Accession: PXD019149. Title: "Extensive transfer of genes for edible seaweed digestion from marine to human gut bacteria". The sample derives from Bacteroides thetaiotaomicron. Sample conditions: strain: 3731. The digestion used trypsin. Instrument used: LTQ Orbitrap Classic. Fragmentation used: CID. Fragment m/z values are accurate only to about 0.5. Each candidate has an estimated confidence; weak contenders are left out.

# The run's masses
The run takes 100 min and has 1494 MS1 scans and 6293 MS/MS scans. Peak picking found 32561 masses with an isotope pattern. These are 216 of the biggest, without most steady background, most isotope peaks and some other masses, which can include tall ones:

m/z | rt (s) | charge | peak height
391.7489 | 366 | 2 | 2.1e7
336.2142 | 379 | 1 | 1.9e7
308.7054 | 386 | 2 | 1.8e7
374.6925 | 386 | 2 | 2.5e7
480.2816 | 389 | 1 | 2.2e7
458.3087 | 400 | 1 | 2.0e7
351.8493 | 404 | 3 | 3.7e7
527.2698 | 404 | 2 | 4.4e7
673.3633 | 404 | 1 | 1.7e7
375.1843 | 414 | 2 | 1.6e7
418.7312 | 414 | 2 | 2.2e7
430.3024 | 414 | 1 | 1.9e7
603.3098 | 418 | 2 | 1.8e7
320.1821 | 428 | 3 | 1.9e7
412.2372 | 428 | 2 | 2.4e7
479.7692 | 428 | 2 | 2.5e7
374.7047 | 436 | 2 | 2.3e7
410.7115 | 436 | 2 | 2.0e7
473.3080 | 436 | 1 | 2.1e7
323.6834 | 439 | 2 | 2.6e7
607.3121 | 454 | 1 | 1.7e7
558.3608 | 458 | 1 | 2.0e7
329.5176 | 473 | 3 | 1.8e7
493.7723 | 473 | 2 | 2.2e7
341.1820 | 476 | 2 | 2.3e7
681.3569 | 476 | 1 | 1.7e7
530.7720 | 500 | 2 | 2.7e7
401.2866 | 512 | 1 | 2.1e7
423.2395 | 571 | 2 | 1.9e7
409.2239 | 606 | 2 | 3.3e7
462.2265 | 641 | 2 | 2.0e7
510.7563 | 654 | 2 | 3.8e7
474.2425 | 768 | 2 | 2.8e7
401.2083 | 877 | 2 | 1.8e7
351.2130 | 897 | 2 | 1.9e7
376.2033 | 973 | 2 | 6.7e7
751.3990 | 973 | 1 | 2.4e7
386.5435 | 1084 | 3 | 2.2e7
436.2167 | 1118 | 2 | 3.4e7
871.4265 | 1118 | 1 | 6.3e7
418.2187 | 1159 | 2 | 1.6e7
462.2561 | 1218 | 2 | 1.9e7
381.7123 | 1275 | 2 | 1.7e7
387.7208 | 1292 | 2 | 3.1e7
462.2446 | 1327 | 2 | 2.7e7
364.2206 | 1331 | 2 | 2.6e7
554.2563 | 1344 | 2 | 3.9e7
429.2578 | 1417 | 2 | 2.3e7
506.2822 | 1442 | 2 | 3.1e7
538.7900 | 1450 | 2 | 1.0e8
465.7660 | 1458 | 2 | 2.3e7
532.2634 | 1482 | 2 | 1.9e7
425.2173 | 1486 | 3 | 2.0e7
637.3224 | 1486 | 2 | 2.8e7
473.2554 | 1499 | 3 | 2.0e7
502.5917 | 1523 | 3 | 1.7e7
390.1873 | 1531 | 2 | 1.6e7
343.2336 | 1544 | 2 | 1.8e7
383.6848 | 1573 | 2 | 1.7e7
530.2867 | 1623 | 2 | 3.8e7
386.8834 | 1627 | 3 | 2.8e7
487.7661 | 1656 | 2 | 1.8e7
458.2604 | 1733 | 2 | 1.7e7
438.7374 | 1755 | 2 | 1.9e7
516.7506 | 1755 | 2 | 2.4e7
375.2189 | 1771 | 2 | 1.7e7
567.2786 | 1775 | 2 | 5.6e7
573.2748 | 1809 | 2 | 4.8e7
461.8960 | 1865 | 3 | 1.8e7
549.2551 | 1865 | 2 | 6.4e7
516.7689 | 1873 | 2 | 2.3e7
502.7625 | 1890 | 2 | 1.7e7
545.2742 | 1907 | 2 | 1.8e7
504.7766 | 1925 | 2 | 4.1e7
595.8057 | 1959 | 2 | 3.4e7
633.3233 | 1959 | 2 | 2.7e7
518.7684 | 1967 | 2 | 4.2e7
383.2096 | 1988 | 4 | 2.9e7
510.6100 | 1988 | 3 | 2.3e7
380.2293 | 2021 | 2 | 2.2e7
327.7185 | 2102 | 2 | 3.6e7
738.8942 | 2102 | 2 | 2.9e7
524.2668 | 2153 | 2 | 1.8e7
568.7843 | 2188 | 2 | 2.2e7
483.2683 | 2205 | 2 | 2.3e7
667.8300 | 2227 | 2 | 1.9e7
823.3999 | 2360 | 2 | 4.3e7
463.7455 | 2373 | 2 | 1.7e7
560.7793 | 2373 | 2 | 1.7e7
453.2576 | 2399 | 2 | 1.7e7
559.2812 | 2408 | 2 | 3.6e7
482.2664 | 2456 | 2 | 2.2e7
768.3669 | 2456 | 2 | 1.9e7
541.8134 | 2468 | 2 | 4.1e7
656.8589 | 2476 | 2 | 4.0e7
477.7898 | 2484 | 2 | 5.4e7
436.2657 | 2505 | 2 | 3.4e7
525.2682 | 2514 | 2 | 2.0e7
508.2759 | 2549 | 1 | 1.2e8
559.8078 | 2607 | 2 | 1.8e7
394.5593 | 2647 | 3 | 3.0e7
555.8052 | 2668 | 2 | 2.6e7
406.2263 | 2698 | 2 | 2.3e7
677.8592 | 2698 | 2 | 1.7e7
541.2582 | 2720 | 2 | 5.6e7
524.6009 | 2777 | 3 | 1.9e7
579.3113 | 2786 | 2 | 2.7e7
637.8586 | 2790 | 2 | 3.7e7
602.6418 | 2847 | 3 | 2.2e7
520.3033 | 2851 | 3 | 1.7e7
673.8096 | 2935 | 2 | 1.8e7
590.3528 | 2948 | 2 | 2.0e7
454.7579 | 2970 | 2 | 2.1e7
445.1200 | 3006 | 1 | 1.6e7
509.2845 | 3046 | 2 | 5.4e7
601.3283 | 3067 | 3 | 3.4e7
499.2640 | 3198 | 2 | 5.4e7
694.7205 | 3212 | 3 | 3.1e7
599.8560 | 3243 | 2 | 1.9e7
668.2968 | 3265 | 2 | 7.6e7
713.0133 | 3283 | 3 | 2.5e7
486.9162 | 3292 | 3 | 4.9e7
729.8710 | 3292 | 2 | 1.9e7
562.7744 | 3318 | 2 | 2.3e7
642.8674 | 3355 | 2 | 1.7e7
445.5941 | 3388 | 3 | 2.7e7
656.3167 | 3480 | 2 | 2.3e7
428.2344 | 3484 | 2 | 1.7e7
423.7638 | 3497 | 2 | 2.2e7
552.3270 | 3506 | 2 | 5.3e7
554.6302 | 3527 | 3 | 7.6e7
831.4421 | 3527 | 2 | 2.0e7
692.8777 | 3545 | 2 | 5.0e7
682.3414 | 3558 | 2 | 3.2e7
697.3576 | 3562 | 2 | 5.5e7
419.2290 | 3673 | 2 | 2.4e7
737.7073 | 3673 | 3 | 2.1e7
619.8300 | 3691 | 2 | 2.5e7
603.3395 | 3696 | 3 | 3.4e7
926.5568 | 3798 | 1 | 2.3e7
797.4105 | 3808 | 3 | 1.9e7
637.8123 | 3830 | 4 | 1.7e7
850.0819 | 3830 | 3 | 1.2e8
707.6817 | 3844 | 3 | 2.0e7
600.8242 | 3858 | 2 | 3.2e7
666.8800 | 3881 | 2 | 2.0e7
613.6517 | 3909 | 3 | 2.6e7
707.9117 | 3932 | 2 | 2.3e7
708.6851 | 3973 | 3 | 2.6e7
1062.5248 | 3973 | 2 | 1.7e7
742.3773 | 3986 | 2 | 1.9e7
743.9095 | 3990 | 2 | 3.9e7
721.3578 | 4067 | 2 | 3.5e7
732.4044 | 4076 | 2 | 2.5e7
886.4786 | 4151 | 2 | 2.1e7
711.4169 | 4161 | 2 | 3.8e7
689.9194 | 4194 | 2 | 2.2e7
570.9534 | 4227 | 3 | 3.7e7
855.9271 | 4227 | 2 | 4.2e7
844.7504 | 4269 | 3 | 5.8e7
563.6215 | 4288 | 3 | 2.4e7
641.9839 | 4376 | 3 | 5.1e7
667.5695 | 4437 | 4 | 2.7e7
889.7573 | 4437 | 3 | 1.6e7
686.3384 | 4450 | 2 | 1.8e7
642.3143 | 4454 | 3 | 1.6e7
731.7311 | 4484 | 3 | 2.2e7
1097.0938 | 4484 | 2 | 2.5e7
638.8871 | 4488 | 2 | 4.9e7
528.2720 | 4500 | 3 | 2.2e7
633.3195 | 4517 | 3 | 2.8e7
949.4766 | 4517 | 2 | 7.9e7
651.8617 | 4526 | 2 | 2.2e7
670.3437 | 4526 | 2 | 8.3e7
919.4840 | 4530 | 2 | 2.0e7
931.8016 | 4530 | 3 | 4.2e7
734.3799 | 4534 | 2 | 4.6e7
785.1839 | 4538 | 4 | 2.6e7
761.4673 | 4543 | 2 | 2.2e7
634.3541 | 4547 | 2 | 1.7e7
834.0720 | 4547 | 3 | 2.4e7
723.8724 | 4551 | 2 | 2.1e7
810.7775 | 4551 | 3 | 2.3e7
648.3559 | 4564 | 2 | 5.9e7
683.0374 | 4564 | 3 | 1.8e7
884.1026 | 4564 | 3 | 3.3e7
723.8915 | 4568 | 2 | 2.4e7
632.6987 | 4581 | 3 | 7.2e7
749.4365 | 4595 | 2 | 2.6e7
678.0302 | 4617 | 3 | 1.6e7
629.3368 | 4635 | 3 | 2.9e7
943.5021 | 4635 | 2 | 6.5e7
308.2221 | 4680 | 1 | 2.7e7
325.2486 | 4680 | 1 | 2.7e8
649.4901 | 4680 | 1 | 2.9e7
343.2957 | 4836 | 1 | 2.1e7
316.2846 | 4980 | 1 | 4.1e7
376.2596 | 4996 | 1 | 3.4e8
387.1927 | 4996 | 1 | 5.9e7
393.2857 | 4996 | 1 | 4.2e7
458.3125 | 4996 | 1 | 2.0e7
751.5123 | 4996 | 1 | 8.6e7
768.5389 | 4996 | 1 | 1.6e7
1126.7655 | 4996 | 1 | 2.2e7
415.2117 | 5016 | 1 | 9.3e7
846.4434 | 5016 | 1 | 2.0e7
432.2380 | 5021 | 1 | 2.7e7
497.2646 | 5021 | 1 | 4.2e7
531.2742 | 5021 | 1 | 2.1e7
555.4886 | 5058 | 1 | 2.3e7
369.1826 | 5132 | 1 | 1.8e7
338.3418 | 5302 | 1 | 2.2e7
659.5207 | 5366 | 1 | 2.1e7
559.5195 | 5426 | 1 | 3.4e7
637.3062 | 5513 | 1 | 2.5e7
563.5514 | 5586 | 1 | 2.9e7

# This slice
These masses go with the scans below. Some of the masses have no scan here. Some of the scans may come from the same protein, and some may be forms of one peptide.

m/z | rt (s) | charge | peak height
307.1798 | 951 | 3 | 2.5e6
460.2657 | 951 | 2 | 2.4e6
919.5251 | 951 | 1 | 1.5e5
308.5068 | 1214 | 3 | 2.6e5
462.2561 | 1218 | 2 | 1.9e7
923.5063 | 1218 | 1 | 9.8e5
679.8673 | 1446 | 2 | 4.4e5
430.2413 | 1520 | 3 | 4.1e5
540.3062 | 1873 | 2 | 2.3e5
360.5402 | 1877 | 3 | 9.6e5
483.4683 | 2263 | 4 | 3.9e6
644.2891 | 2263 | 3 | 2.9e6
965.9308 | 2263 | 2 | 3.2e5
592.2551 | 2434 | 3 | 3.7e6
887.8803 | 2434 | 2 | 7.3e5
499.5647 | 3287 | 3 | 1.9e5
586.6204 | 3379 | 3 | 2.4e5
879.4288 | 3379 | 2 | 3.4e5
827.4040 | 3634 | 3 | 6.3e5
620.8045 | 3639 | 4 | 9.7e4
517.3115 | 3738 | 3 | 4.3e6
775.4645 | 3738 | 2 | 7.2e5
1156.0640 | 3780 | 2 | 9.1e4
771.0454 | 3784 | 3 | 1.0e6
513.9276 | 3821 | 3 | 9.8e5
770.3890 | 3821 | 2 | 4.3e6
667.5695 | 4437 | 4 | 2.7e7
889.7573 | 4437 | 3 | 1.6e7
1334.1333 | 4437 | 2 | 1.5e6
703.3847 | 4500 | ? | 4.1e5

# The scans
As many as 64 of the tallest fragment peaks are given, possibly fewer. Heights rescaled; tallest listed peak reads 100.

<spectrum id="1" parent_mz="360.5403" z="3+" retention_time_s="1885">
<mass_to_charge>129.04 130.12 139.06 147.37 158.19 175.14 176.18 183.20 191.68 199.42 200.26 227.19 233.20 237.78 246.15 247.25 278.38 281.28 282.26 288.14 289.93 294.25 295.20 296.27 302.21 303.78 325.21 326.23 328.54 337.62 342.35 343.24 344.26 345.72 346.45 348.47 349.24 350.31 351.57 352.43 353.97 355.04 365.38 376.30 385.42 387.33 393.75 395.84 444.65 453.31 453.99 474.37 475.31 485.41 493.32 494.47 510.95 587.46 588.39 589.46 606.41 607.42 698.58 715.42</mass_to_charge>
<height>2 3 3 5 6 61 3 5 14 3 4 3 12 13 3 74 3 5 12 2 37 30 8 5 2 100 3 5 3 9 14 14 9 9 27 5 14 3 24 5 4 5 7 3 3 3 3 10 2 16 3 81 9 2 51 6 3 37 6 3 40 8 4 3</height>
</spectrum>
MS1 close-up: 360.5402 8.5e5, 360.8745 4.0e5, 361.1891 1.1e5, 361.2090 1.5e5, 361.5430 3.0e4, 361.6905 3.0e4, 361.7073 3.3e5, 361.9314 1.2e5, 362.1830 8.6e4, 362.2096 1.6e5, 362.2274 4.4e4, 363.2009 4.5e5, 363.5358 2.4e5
Peptide: RHAQLLADR
Confidence: 99%
Explained peaks: y1 at 175.14; y4 at 474.37; y4++ at 237.78; y5 at 587.46; y6 at 715.42; y7++ at 393.75; b3 at 365.38; b4 at 493.32; b4++ at 247.25; b5 at 606.41; b5++ at 303.78; b7++ at 395.84; y1-NH3 at 158.19; y6-H2O++ at 349.24; b2 or y5++ at 294.25; b8++ or y8-H2O++ at 453.31; b4 iso1 at 494.47; b5 iso1 at 607.42

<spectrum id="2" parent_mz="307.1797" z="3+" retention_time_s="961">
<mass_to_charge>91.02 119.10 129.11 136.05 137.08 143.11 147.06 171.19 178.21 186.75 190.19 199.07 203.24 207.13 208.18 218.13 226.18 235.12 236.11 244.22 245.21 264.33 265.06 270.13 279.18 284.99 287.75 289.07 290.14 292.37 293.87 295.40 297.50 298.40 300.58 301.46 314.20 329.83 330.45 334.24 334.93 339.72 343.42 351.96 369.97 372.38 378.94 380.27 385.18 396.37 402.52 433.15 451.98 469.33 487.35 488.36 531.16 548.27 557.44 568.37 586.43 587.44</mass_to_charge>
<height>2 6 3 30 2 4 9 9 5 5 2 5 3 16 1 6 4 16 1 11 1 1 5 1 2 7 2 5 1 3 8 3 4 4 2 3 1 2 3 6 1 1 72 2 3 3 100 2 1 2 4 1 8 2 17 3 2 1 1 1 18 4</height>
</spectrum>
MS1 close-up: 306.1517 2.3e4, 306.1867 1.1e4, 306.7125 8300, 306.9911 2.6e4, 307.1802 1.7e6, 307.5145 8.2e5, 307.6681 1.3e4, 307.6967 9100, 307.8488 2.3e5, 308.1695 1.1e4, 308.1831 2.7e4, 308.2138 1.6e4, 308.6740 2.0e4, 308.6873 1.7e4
Peptide: YAVVDKPK
Confidence: 99%
Explained peaks: y1 at 147.06; y2 at 244.22; y3 at 372.38; y4 at 487.35; y5 at 586.43; y5++ at 293.87; y6++ at 343.42; y7++ at 378.94; b2 at 235.12; b3 at 334.24; y1-H2O at 129.11; y2-H2O at 226.18; a2 at 207.13; immonium Y at 136.05; y4 iso1 at 488.36; y5 iso1 at 587.44

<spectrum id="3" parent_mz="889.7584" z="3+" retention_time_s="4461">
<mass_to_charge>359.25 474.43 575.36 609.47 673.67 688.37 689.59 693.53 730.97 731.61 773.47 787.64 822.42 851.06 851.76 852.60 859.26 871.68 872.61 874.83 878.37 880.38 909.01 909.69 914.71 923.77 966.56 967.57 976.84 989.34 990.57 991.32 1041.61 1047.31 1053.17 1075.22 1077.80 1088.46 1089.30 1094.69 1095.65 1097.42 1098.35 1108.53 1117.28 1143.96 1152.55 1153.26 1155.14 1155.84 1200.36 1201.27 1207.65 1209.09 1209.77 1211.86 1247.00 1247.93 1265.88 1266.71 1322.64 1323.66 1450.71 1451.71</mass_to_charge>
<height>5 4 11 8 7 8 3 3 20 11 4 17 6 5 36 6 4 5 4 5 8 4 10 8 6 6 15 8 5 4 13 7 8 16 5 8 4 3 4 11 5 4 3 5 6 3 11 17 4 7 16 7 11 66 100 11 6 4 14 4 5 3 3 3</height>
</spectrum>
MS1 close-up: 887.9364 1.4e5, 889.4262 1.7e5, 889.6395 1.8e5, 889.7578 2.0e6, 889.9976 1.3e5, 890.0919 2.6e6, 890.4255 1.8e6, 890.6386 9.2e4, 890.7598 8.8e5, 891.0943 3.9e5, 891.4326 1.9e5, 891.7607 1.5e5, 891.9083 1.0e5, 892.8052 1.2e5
Peptide: HILAEEEEHEQDLQDYLTDIAR
Confidence: 99%
Explained peaks: y3 at 359.25; y4 at 474.43; y5 at 575.36; y6 at 688.37; y8 at 966.56; y9 at 1094.69; y10 at 1207.65; y11 at 1322.64; y12 at 1450.71; y14++ at 859.26; y15++ at 923.77; y18++ at 1117.28; y19++ at 1152.55; y20++ at 1209.09; y21++ at 1265.88; b6 at 693.53; b7 at 822.42; b9 at 1088.46; b10++ at 609.47; b12++ at 730.97; b13++ at 787.64; b15++ at 909.01; b16++ at 990.57; b17++ at 1047.31; b19++ at 1155.14; b20++ at 1211.86; y20-H2O++ at 1200.36; b14++ or y7 at 851.76; y8 iso1 at 967.57; y9 iso1 at 1095.65; y11 iso1 at 1323.66; y12 iso1 at 1451.71

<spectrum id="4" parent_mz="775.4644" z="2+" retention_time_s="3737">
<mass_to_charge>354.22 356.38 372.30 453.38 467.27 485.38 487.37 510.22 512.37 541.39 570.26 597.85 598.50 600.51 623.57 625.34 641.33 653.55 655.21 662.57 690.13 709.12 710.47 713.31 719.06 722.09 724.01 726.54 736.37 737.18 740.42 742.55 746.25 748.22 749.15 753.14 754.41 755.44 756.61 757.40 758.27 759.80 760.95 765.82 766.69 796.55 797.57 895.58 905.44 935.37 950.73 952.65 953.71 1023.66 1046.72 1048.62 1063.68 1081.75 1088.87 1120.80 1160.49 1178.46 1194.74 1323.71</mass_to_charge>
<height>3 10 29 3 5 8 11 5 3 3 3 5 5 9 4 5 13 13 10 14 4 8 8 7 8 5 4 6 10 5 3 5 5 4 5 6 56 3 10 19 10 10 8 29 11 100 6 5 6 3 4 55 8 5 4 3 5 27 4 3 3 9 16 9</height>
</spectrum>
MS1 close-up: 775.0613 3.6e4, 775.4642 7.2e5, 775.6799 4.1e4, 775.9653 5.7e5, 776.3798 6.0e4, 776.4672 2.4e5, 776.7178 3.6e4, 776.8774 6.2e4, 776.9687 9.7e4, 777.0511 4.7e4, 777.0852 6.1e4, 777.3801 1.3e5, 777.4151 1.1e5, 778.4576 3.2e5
Peptide: IIELEGVPVLDPKK
Confidence: 99%
Explained peaks: y3 at 372.30; y4 at 487.37; y5 at 600.51; y7 at 796.55; y8 at 895.58; y9 at 952.65; y10 at 1081.75; y10++ at 541.39; y11 at 1194.74; y12 at 1323.71; y12++ at 662.57; y13++ at 719.06; b3 at 356.38; b5 at 598.50; b6 at 655.21; b7 at 754.41; b9 at 950.73; b11 at 1178.46; y3-H2O at 354.22; y12-H2O++ at 653.55; b7-H2O at 736.37; a5 at 570.26; a7 at 726.54; b7-H2O iso1 at 737.18; b7 iso1 at 755.44; y7 iso1 at 797.57; y9 iso1 at 953.71

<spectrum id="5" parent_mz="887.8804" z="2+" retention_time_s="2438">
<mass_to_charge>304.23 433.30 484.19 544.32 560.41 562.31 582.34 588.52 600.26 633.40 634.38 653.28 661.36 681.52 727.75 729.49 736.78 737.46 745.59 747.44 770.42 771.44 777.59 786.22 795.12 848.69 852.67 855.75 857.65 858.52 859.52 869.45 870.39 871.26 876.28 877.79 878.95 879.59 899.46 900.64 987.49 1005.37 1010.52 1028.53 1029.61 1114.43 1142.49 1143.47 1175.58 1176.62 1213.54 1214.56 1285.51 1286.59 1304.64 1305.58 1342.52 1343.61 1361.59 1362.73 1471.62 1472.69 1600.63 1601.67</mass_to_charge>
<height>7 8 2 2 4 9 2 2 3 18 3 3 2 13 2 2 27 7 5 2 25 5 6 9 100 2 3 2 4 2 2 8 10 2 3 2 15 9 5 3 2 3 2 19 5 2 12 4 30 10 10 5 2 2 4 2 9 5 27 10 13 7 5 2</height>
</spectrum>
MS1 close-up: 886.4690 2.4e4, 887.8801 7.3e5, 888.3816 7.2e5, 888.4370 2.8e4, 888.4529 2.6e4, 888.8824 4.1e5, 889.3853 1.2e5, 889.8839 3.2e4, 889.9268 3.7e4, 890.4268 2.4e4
Peptide: ADVQGEFEEHAEEER
Confidence: 99%
Explained peaks: y2 at 304.23; y3 at 433.30; y4 at 562.31; y5 at 633.40; y6 at 770.42; y7 at 899.46; y8 at 1028.53; y9 at 1175.58; y10 at 1304.64; y11 at 1361.59; y11++ at 681.52; y12++ at 745.59; y13++ at 795.12; y14++ at 852.67; b6 at 600.26; b7 at 747.44; b9 at 1005.37; b10 at 1142.49; b11 at 1213.54; b12 at 1342.52; b13 at 1471.62; b14 at 1600.63; y4-H2O at 544.32; y8-H2O at 1010.52; y10-H2O at 1286.59; b6-H2O at 582.34; b9-H2O at 987.49; precursor-H2O++ at 878.95; y5 iso1 at 634.38; y6 iso1 at 771.44; y7 iso1 at 900.64; y8 iso1 at 1029.61; b10 iso1 at 1143.47; y9 iso1 at 1176.62; b11 iso1 at 1214.56; y10 iso1 at 1305.58; y11 iso1 at 1362.73; b14 iso1 at 1601.67

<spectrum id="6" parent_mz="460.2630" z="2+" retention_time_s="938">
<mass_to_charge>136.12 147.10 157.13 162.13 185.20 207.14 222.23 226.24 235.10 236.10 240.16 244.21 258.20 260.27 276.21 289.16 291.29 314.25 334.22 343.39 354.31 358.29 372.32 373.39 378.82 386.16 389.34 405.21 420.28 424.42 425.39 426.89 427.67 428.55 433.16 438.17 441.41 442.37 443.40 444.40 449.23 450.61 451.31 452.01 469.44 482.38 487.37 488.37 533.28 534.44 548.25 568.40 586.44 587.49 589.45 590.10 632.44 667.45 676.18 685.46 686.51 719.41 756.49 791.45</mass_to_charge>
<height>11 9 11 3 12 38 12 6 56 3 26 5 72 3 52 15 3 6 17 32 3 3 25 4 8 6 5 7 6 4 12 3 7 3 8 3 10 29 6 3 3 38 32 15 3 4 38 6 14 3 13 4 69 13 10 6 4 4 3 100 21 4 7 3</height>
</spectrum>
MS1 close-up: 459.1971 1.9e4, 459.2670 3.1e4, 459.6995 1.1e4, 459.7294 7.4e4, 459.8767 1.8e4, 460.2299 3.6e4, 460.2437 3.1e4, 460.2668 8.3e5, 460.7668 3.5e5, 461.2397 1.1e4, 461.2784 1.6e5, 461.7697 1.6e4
Same neutral mass as scan 2, in a different charge state and at about the same time. The peaks in common include scan 2's b2, b3, y1, y2, y3, y4, y5 and y6++.
Peptide: YAVVDKPK
Confidence: 90%
Explained peaks: y1 at 147.10; y2 at 244.21; y3 at 372.32; y4 at 487.37; y5 at 586.44; y6 at 685.46; y6++ at 343.39; b2 at 235.10; b3 at 334.22; b5 at 548.25; y2-H2O at 226.24; y3-H2O at 354.31; y5-H2O at 568.40; y6-H2O at 667.45; a2 at 207.14; precursor-H2O++ at 451.31; y3 iso1 at 373.39; y4 iso1 at 488.37; y5 iso1 at 587.49; y6 iso1 at 686.51

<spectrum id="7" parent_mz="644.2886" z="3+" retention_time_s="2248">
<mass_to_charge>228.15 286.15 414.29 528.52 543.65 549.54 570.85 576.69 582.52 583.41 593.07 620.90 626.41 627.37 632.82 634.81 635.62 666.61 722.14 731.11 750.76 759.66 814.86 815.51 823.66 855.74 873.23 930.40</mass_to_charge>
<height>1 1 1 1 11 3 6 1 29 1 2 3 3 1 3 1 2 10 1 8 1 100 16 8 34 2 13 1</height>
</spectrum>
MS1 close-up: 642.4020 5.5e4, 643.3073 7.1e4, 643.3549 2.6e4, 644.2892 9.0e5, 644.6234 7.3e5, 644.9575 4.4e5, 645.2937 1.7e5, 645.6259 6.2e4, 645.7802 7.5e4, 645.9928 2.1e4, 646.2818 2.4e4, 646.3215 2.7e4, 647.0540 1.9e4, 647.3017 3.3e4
Relative to scan 5, this peptide measures about 156.10 Da heavier. Shifted by that mass, divided by the ion's charge: that scan's y11++ to 759.66 (y12++ here), y12++ to 823.66 (y13++ here), y13++ to 873.23 (y14++ here).
Peptide: ADVQGEFEEHAEEERR
Confidence: 99%
Explained peaks: y9++ at 593.07; y10++ at 666.61; y11++ at 731.11; y12++ at 759.66; y13++ at 823.66; y13+++ at 549.54; y14++ at 873.23; y14+++ at 582.52; y15+++ at 620.90; y13-H2O+++ or y13-NH3+++ at 543.65

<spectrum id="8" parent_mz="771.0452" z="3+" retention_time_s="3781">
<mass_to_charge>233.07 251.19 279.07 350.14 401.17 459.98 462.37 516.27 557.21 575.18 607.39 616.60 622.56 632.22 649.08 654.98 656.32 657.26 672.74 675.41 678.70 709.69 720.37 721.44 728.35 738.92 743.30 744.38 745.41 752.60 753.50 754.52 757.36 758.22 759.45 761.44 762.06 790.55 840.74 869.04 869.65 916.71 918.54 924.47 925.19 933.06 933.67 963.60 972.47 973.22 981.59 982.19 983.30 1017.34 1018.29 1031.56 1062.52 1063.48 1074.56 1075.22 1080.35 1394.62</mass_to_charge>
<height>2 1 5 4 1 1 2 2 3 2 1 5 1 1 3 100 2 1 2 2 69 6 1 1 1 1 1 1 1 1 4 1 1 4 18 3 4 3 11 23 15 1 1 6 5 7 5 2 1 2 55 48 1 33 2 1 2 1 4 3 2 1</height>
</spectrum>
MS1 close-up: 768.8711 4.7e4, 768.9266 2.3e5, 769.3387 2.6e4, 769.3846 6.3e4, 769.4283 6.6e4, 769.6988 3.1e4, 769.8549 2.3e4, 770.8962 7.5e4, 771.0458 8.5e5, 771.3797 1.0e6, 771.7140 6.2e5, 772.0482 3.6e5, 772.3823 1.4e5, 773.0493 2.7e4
Peptide: YDAPQGFDSVSLLKDNVASER
Confidence: 99%
Explained peaks: y4 at 462.37; y6 at 675.41; y7 at 790.55; y13++ at 709.69; y15++ at 840.74; y16++ at 869.04; y17++ at 933.06; y18+++ at 654.98; y19++ at 1017.34; y19+++ at 678.70; y20++ at 1074.56; b2 at 279.07; b3 at 350.14; y14-H2O++ at 758.22; b5-H2O at 557.21; y18++ or b9 at 981.59

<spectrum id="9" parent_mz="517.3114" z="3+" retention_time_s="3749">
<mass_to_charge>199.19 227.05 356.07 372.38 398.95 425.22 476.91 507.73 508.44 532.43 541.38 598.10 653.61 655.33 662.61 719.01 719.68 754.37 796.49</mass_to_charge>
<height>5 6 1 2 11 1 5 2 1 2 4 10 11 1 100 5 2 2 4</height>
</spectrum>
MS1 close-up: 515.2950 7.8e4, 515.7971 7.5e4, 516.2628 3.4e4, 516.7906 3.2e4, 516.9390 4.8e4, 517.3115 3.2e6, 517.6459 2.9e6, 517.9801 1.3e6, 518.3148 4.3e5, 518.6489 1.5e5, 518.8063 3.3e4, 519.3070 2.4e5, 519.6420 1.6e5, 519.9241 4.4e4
Same neutral mass as scan 4, in a different charge state and at about the same time. Shared peaks include that scan's b6, b7, y7, y10++, y12++ and y13++.
Peptide: IIELEGVPVLDPKK
Confidence: 99%
Explained peaks: y7 at 796.49; y9++ at 476.91; y10++ at 541.38; y12++ at 662.61; y13++ at 719.01; b2 at 227.05; b6 at 655.33; b7 at 754.37; y12-H2O++ at 653.61; a2 at 199.19; y7++ or y11+++ at 398.95; y11++ or b5 at 598.10

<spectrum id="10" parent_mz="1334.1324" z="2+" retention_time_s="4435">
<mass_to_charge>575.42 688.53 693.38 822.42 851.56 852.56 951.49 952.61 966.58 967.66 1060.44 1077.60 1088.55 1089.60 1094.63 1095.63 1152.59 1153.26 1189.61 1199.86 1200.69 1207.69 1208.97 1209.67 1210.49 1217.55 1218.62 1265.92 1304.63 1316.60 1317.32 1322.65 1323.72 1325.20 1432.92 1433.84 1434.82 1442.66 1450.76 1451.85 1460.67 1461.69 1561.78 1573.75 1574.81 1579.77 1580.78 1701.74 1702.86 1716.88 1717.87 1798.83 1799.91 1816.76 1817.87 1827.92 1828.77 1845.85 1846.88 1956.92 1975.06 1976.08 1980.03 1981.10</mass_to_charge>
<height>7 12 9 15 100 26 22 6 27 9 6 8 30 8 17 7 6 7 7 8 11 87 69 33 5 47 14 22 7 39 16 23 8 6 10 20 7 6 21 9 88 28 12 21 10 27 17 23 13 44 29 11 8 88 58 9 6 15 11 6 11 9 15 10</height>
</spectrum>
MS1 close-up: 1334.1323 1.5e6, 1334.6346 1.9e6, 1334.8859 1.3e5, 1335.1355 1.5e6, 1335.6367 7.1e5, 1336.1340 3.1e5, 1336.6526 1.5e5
The same neutral mass as scan 3, at another charge and at about the same time. Recurring here: that scan's y8, y9, y10, y11, y12, y19++, y20++ and y21++.
Peptide: HILAEEEEHEQDLQDYLTDIAR
Confidence: 99%
Explained peaks: y5 at 575.42; y6 at 688.53; y7 at 851.56; y8 at 966.58; y9 at 1094.63; y10 at 1207.69; y11 at 1322.65; y12 at 1450.76; y13 at 1579.77; y14 at 1716.88; y15 at 1845.85; y16 at 1975.06; y19++ at 1152.59; y20++ at 1208.97; y21++ at 1265.92; b6 at 693.38; b7 at 822.42; b8 at 951.49; b9 at 1088.55; b10 at 1217.55; b12 at 1460.67; b13 at 1573.75; b14 at 1701.74; b15 at 1816.76; b16 at 1980.03; y9-NH3 at 1077.60; y11-H2O at 1304.63; y13-H2O at 1561.78; y15-H2O at 1827.92; y16-H2O at 1956.92; b12-H2O at 1442.66; b15-H2O at 1798.83; a9 at 1060.44; precursor-H2O++ at 1325.20; y7 iso1 at 852.56; b8 iso1 at 952.61; y8 iso1 at 967.66; b9 iso1 at 1089.60; y9 iso1 at 1095.63; b10 iso1 at 1218.62; y11 iso1 at 1323.72; y12 iso1 at 1451.85; b12 iso1 at 1461.69; b13 iso1 at 1574.81; y13 iso1 at 1580.78; b14 iso1 at 1702.86; y14 iso1 at 1717.87; b15-H2O iso1 at 1799.91; b15 iso1 at 1817.87; y15-H2O iso1 at 1828.77; y15 iso1 at 1846.88; y16 iso1 at 1976.08; b16 iso1 at 1981.10

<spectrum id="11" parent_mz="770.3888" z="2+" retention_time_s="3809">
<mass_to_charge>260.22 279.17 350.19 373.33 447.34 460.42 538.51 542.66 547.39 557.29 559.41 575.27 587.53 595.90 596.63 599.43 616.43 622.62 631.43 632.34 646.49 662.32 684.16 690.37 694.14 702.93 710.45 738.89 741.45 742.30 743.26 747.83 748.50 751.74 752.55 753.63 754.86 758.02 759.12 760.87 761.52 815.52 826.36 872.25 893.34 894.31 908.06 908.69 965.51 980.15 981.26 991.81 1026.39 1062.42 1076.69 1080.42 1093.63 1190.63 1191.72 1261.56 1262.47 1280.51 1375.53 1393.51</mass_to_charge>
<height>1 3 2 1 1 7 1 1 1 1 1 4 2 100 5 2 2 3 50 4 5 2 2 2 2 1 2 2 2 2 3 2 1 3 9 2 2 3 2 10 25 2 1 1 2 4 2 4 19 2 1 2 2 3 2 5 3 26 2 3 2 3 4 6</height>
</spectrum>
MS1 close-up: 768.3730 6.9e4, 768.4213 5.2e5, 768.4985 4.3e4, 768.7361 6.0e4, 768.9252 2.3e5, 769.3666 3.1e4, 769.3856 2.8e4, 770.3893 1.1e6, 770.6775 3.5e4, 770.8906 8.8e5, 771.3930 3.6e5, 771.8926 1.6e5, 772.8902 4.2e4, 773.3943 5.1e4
Relative to scan 8, this peptide measures about 771.35 Da lighter. Shared peaks include that scan's b2 and b3. Moved by the same mass, divided by the ion's charge: scan 8's y19++ to 631.43 (y12++ here).
Peptide: YDAPQGFDSVSLLK
Confidence: 99%
Explained peaks: y4 at 460.42; y6 at 646.49; y8 at 908.69; y9 at 965.51; y10 at 1093.63; y11 at 1190.63; y11++ at 595.90; y12 at 1261.56; y12++ at 631.43; b2 at 279.17; b3 at 350.19; b5 at 575.27; b8 at 894.31; b10 at 1080.42; b12 at 1280.51; b13 at 1393.51; y10-NH3 at 1076.69; b10-H2O at 1062.42; b13-H2O at 1375.53; y11 iso1 at 1191.72

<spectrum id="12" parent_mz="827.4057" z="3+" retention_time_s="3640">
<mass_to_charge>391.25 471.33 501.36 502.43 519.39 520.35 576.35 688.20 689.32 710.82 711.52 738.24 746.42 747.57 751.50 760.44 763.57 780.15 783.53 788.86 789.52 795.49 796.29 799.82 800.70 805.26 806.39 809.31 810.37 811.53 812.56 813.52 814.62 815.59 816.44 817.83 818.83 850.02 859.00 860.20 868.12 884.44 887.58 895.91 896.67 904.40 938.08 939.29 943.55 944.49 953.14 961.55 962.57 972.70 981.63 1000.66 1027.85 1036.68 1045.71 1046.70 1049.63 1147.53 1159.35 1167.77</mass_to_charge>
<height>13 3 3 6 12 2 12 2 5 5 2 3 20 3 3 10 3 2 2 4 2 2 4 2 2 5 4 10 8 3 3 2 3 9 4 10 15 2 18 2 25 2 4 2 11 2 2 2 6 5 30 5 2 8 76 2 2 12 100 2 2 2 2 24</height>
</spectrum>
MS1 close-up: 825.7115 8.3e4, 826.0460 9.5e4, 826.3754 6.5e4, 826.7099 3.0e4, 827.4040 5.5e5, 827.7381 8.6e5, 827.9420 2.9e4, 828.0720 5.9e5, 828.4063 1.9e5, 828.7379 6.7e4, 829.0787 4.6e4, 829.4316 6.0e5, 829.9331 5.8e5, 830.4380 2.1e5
Peptide: LNREEEDYELEVGSAGIGQPFK
Confidence: 99%
Explained peaks: y3 at 391.25; y4 at 519.39; y5 at 576.35; y7 at 746.42; y10 at 961.55; b11++ at 710.82; b12++ at 760.44; b15++ at 868.12; b16++ at 896.67; b17++ at 953.14; b18++ at 981.63; b19++ at 1045.71; b21++ at 1167.77; y4-H2O at 501.36; y10-H2O at 943.55; b15-H2O++ at 859.00; b18-H2O++ at 972.70; b19-H2O++ at 1036.68; y4 iso1 at 520.35; y7 iso1 at 747.57; y10 iso1 at 962.57

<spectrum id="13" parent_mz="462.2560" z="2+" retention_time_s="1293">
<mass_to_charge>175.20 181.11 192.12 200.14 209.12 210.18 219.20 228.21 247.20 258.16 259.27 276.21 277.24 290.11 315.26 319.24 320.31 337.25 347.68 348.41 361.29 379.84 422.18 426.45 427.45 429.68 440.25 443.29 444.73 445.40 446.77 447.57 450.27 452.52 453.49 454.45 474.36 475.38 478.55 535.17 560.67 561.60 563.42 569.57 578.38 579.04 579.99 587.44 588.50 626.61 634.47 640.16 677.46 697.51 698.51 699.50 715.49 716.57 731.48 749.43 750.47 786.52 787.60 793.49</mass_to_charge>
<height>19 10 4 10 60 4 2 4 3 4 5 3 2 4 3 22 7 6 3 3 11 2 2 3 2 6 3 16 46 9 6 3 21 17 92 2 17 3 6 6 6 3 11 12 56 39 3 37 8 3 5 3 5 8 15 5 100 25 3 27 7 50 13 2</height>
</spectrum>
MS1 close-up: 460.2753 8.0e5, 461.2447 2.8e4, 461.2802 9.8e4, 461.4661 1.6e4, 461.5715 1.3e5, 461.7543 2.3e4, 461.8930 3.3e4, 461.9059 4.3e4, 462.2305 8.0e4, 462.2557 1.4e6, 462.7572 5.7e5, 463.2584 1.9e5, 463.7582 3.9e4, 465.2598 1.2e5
Against scan 1, this peptide measures about 156.10 Da lighter. Recurring here: that scan's y1, y4, y5 and y6. Moved by the same mass: that scan's b3 to 209.12 (b2 here), b4 to 337.25 (b3 here), b5 to 450.27 (b4 here).
Peptide: HAQLLADR
Confidence: 99%
Explained peaks: y1 at 175.20; y3 at 361.29; y4 at 474.36; y5 at 587.44; y6 at 715.49; y7 at 786.52; b2 at 209.12; b3 at 337.25; b4 at 450.27; b5 at 563.42; b6 at 634.47; b7 at 749.43; y6-H2O at 697.51; y6-NH3 at 698.51; b3-H2O at 319.24; b7-H2O at 731.48; a2 at 181.11; precursor-H2O++ at 453.49; y4 iso1 at 475.38; y5 iso1 at 588.50; y6-NH3 iso1 at 699.50; y6 iso1 at 716.57; b7 iso1 at 750.47; y7 iso1 at 787.60

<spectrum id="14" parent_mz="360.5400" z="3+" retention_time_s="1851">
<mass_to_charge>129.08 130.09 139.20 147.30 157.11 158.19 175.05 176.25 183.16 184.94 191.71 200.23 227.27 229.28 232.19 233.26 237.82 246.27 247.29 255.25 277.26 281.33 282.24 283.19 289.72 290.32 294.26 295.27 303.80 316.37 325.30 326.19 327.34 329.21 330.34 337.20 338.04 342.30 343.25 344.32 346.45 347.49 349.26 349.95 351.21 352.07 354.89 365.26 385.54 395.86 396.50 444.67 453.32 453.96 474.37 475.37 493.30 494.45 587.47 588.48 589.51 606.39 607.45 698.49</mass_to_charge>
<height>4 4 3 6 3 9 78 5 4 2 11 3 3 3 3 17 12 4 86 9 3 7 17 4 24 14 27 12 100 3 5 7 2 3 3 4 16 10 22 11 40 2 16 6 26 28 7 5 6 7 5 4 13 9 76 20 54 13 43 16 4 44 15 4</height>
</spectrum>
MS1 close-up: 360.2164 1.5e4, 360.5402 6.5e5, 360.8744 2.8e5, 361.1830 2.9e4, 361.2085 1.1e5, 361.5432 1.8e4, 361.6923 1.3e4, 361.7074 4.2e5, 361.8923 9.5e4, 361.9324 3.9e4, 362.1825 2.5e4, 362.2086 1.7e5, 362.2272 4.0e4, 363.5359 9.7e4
The same precursor as scan 1. Shared peaks include scan 1's b4++, b5, b5++, b7++, y1, y4, y4++ and y5.
Peptide: RHAQLLADR
Confidence: 99%
Explained peaks: y1 at 175.05; y2 at 290.32; y4 at 474.37; y4++ at 237.82; y5 at 587.47; b3 at 365.26; b4 at 493.30; b4++ at 247.29; b5 at 606.39; b5++ at 303.80; b7++ at 395.86; y1-NH3 at 158.19; y3-H2O at 343.25; a1 at 129.08; a3 at 337.20; b2 or y5++ at 294.26; b8++ or y8-H2O++ at 453.32; y4 iso1 at 475.37; b4 iso1 at 494.45; y5 iso1 at 588.48; b5 iso1 at 607.45

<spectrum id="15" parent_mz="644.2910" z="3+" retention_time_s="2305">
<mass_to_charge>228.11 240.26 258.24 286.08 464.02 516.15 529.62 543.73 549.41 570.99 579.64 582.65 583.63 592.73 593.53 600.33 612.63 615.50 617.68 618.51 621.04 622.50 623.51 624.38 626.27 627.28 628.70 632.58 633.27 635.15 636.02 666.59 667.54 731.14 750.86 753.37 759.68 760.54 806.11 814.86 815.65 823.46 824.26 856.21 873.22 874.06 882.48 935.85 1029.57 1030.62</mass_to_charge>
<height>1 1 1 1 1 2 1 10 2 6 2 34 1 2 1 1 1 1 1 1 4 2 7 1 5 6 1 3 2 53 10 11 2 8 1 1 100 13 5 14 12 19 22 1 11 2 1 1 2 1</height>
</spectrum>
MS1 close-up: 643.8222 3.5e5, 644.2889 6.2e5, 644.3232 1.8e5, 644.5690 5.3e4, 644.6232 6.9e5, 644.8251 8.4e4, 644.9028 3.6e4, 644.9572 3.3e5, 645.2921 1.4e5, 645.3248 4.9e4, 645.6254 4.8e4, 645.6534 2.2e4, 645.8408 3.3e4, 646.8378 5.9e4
Same precursor as scan 7. Recurring here: scan 7's y9++, y10++, y11++, y12++, y13++, y13+++, y14++ and y14+++.
Peptide: ADVQGEFEEHAEEERR
Confidence: 90%
Explained peaks: y9++ at 592.73; y10++ at 666.59; y11++ at 731.14; y12++ at 759.68; y13++ at 823.46; y13+++ at 549.41; y14++ at 873.22; y14+++ at 582.65; y13-NH3+++ or y13-H2O+++ at 543.73

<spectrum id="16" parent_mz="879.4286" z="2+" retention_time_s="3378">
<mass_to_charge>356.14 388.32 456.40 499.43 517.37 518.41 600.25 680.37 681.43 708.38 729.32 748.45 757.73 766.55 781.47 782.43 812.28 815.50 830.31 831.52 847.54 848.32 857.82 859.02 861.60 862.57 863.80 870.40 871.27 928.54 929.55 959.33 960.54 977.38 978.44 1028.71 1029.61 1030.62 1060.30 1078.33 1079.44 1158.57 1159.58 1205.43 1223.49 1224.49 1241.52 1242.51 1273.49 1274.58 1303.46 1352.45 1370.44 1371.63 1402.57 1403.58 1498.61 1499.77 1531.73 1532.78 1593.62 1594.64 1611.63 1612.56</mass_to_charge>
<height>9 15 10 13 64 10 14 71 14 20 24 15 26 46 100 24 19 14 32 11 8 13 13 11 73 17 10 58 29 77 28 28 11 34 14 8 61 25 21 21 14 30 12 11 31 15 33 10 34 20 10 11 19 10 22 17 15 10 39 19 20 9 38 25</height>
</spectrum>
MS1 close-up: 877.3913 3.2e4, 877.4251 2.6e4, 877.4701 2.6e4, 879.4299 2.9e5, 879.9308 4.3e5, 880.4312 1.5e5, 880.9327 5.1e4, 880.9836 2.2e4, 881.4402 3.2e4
Peptide: LIEEDETFTYEQIK
Confidence: 99%
Explained peaks: y3 at 388.32; y4 at 517.37; y5 at 680.37; y6 at 781.47; y7 at 928.54; y8 at 1029.61; y9 at 1158.57; y10 at 1273.49; y11 at 1402.57; y12 at 1531.73; y12++ at 766.55; b3 at 356.14; b5 at 600.25; b6 at 729.32; b7 at 830.31; b8 at 977.38; b9 at 1078.33; b10 at 1241.52; b11 at 1370.44; b12 at 1498.61; b13 at 1611.63; b7-H2O at 812.28; b8-H2O at 959.33; b10-H2O at 1223.49; b11-H2O at 1352.45; b13-H2O at 1593.62; precursor-H2O++ at 870.40; y4 iso1 at 518.41; y5 iso1 at 681.43; y6 iso1 at 782.43; y7 iso1 at 929.55; b8 iso1 at 978.44; y8 iso1 at 1030.62; b9 iso1 at 1079.44; y9 iso1 at 1159.58; b10-H2O iso1 at 1224.49; b10 iso1 at 1242.51; y10 iso1 at 1274.58; b11 iso1 at 1371.63; y11 iso1 at 1403.58; b12 iso1 at 1499.77; y12 iso1 at 1532.78; b13-H2O iso1 at 1594.64; b13 iso1 at 1612.56

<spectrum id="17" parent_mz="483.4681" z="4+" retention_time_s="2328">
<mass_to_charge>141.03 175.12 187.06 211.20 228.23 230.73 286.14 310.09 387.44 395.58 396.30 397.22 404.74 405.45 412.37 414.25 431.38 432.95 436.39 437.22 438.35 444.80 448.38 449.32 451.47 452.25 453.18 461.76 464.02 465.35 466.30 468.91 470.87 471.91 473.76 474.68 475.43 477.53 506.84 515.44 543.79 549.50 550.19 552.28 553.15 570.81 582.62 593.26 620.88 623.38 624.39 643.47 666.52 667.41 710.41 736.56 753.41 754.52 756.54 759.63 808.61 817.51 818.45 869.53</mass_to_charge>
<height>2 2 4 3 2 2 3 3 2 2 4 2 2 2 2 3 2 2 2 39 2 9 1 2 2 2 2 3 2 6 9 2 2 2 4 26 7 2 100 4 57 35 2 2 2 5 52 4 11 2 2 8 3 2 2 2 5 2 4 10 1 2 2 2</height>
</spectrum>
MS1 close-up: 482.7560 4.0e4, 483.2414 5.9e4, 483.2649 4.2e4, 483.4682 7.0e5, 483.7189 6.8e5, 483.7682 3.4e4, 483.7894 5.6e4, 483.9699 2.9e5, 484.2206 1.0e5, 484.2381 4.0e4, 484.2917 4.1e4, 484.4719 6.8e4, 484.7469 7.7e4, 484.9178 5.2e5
Same neutral mass as scan 7, at another charge. Recurring here: that scan's y10++, y12++, y13+++, y14+++ and y15+++.
Peptide: ADVQGEFEEHAEEERR
Confidence: 99%
Explained peaks: y3++ at 230.73; y10++ at 666.52; y10+++ at 444.80; y12++ at 759.63; y12+++ at 506.84; y13+++ at 549.50; y14+++ at 582.62; y15+++ at 620.88; b2 at 187.06; b3 at 286.14; b4 at 414.25

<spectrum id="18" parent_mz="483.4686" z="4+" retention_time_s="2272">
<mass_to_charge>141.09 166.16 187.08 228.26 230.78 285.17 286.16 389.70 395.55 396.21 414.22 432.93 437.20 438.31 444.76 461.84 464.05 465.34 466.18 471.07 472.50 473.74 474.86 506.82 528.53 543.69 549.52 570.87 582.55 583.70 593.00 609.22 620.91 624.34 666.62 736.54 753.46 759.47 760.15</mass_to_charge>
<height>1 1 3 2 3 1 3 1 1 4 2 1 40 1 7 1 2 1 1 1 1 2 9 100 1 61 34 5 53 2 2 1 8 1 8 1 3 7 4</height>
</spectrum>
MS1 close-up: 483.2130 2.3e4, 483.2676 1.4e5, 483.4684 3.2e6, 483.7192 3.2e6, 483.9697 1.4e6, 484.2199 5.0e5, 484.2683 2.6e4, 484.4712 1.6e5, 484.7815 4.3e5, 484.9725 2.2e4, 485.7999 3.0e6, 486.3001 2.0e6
The same neutral mass as scan 7, in a different charge state and at about the same time. Recurring here: that scan's y9++, y10++, y12++, y13+++, y14+++ and y15+++.
Peptide: ADVQGEFEEHAEEERR
Confidence: 99%
Explained peaks: y3++ at 230.78; y7++ at 464.05; y9++ at 593.00; y10++ at 666.62; y10+++ at 444.76; y12++ at 759.47; y12+++ at 506.82; y13+++ at 549.52; y14+++ at 582.55; y15+++ at 620.91; b2 at 187.08; b3 at 286.16; b4 at 414.22; b4-H2O at 396.21

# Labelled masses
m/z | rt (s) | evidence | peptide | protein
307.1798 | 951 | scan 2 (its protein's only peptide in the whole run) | YAVVDKPK | Fumarate reductase (A0A0P0ENZ9) (rests on one peptide)
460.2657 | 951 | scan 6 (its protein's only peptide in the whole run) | YAVVDKPK | Fumarate reductase (A0A0P0ENZ9) (rests on one peptide)
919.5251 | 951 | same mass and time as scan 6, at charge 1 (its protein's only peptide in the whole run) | YAVVDKPK | Fumarate reductase (A0A0P0ENZ9) (rests on one peptide)
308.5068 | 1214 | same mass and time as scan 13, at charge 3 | HAQLLADR | Ferritin (A0A0P0EWR5)
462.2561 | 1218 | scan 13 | HAQLLADR | Ferritin (A0A0P0EWR5)
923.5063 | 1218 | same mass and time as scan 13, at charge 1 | HAQLLADR | Ferritin (A0A0P0EWR5)
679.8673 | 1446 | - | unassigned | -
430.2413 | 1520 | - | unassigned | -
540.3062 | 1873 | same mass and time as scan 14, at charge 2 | RHAQLLADR | Ferritin (A0A0P0EWR5)
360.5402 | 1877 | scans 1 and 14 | RHAQLLADR | Ferritin (A0A0P0EWR5)
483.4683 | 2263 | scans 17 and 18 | ADVQGEFEEHAEEERR | Ferritin (A0A0P0EWR5)
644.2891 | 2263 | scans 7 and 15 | ADVQGEFEEHAEEERR | Ferritin (A0A0P0EWR5)
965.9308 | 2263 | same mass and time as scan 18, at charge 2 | ADVQGEFEEHAEEERR | Ferritin (A0A0P0EWR5)
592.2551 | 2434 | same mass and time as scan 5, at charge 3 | ADVQGEFEEHAEEER | Ferritin (A0A0P0EWR5)
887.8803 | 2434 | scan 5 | ADVQGEFEEHAEEER | Ferritin (A0A0P0EWR5)
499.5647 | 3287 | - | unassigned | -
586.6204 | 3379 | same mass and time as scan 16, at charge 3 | LIEEDETFTYEQIK | rimP
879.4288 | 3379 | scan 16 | LIEEDETFTYEQIK | rimP
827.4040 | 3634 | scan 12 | LNREEEDYELEVGSAGIGQPFK | rimP
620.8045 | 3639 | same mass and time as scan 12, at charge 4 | LNREEEDYELEVGSAGIGQPFK | rimP
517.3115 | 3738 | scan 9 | IIELEGVPVLDPKK | Ferritin (A0A0P0EWR5)
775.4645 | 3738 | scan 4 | IIELEGVPVLDPKK | Ferritin (A0A0P0EWR5)
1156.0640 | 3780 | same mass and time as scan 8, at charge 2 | YDAPQGFDSVSLLKDNVASER | Ferritin (A0A0P0EWR5)
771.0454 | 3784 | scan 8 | YDAPQGFDSVSLLKDNVASER | Ferritin (A0A0P0EWR5)
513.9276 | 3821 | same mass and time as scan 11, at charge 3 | YDAPQGFDSVSLLK | Ferritin (A0A0P0EWR5)
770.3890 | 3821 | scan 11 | YDAPQGFDSVSLLK | Ferritin (A0A0P0EWR5)
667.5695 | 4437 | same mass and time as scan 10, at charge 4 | HILAEEEEHEQDLQDYLTDIAR | Ferritin (A0A0P0EWR5)
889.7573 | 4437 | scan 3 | HILAEEEEHEQDLQDYLTDIAR | Ferritin (A0A0P0EWR5)
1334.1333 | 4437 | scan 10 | HILAEEEEHEQDLQDYLTDIAR | Ferritin (A0A0P0EWR5)
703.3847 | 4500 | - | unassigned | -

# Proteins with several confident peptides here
- Scans 1, 3, 4, 5, 7, 8, 9, 10, 11, 13, 14, 15, 17 and 18: 8 peptides of Ferritin (BatF92_03190, A0A0P0EWR5). These scans cover residues 49-86, 95-115 and 141-162 of its 170 residues.
- Scans 12 and 16: 2 peptides of Ribosome maturation factor RimP (rimP, A0ABD7U5Q7). These scans cover residues 59-80 and 133-146 of its 155 residues.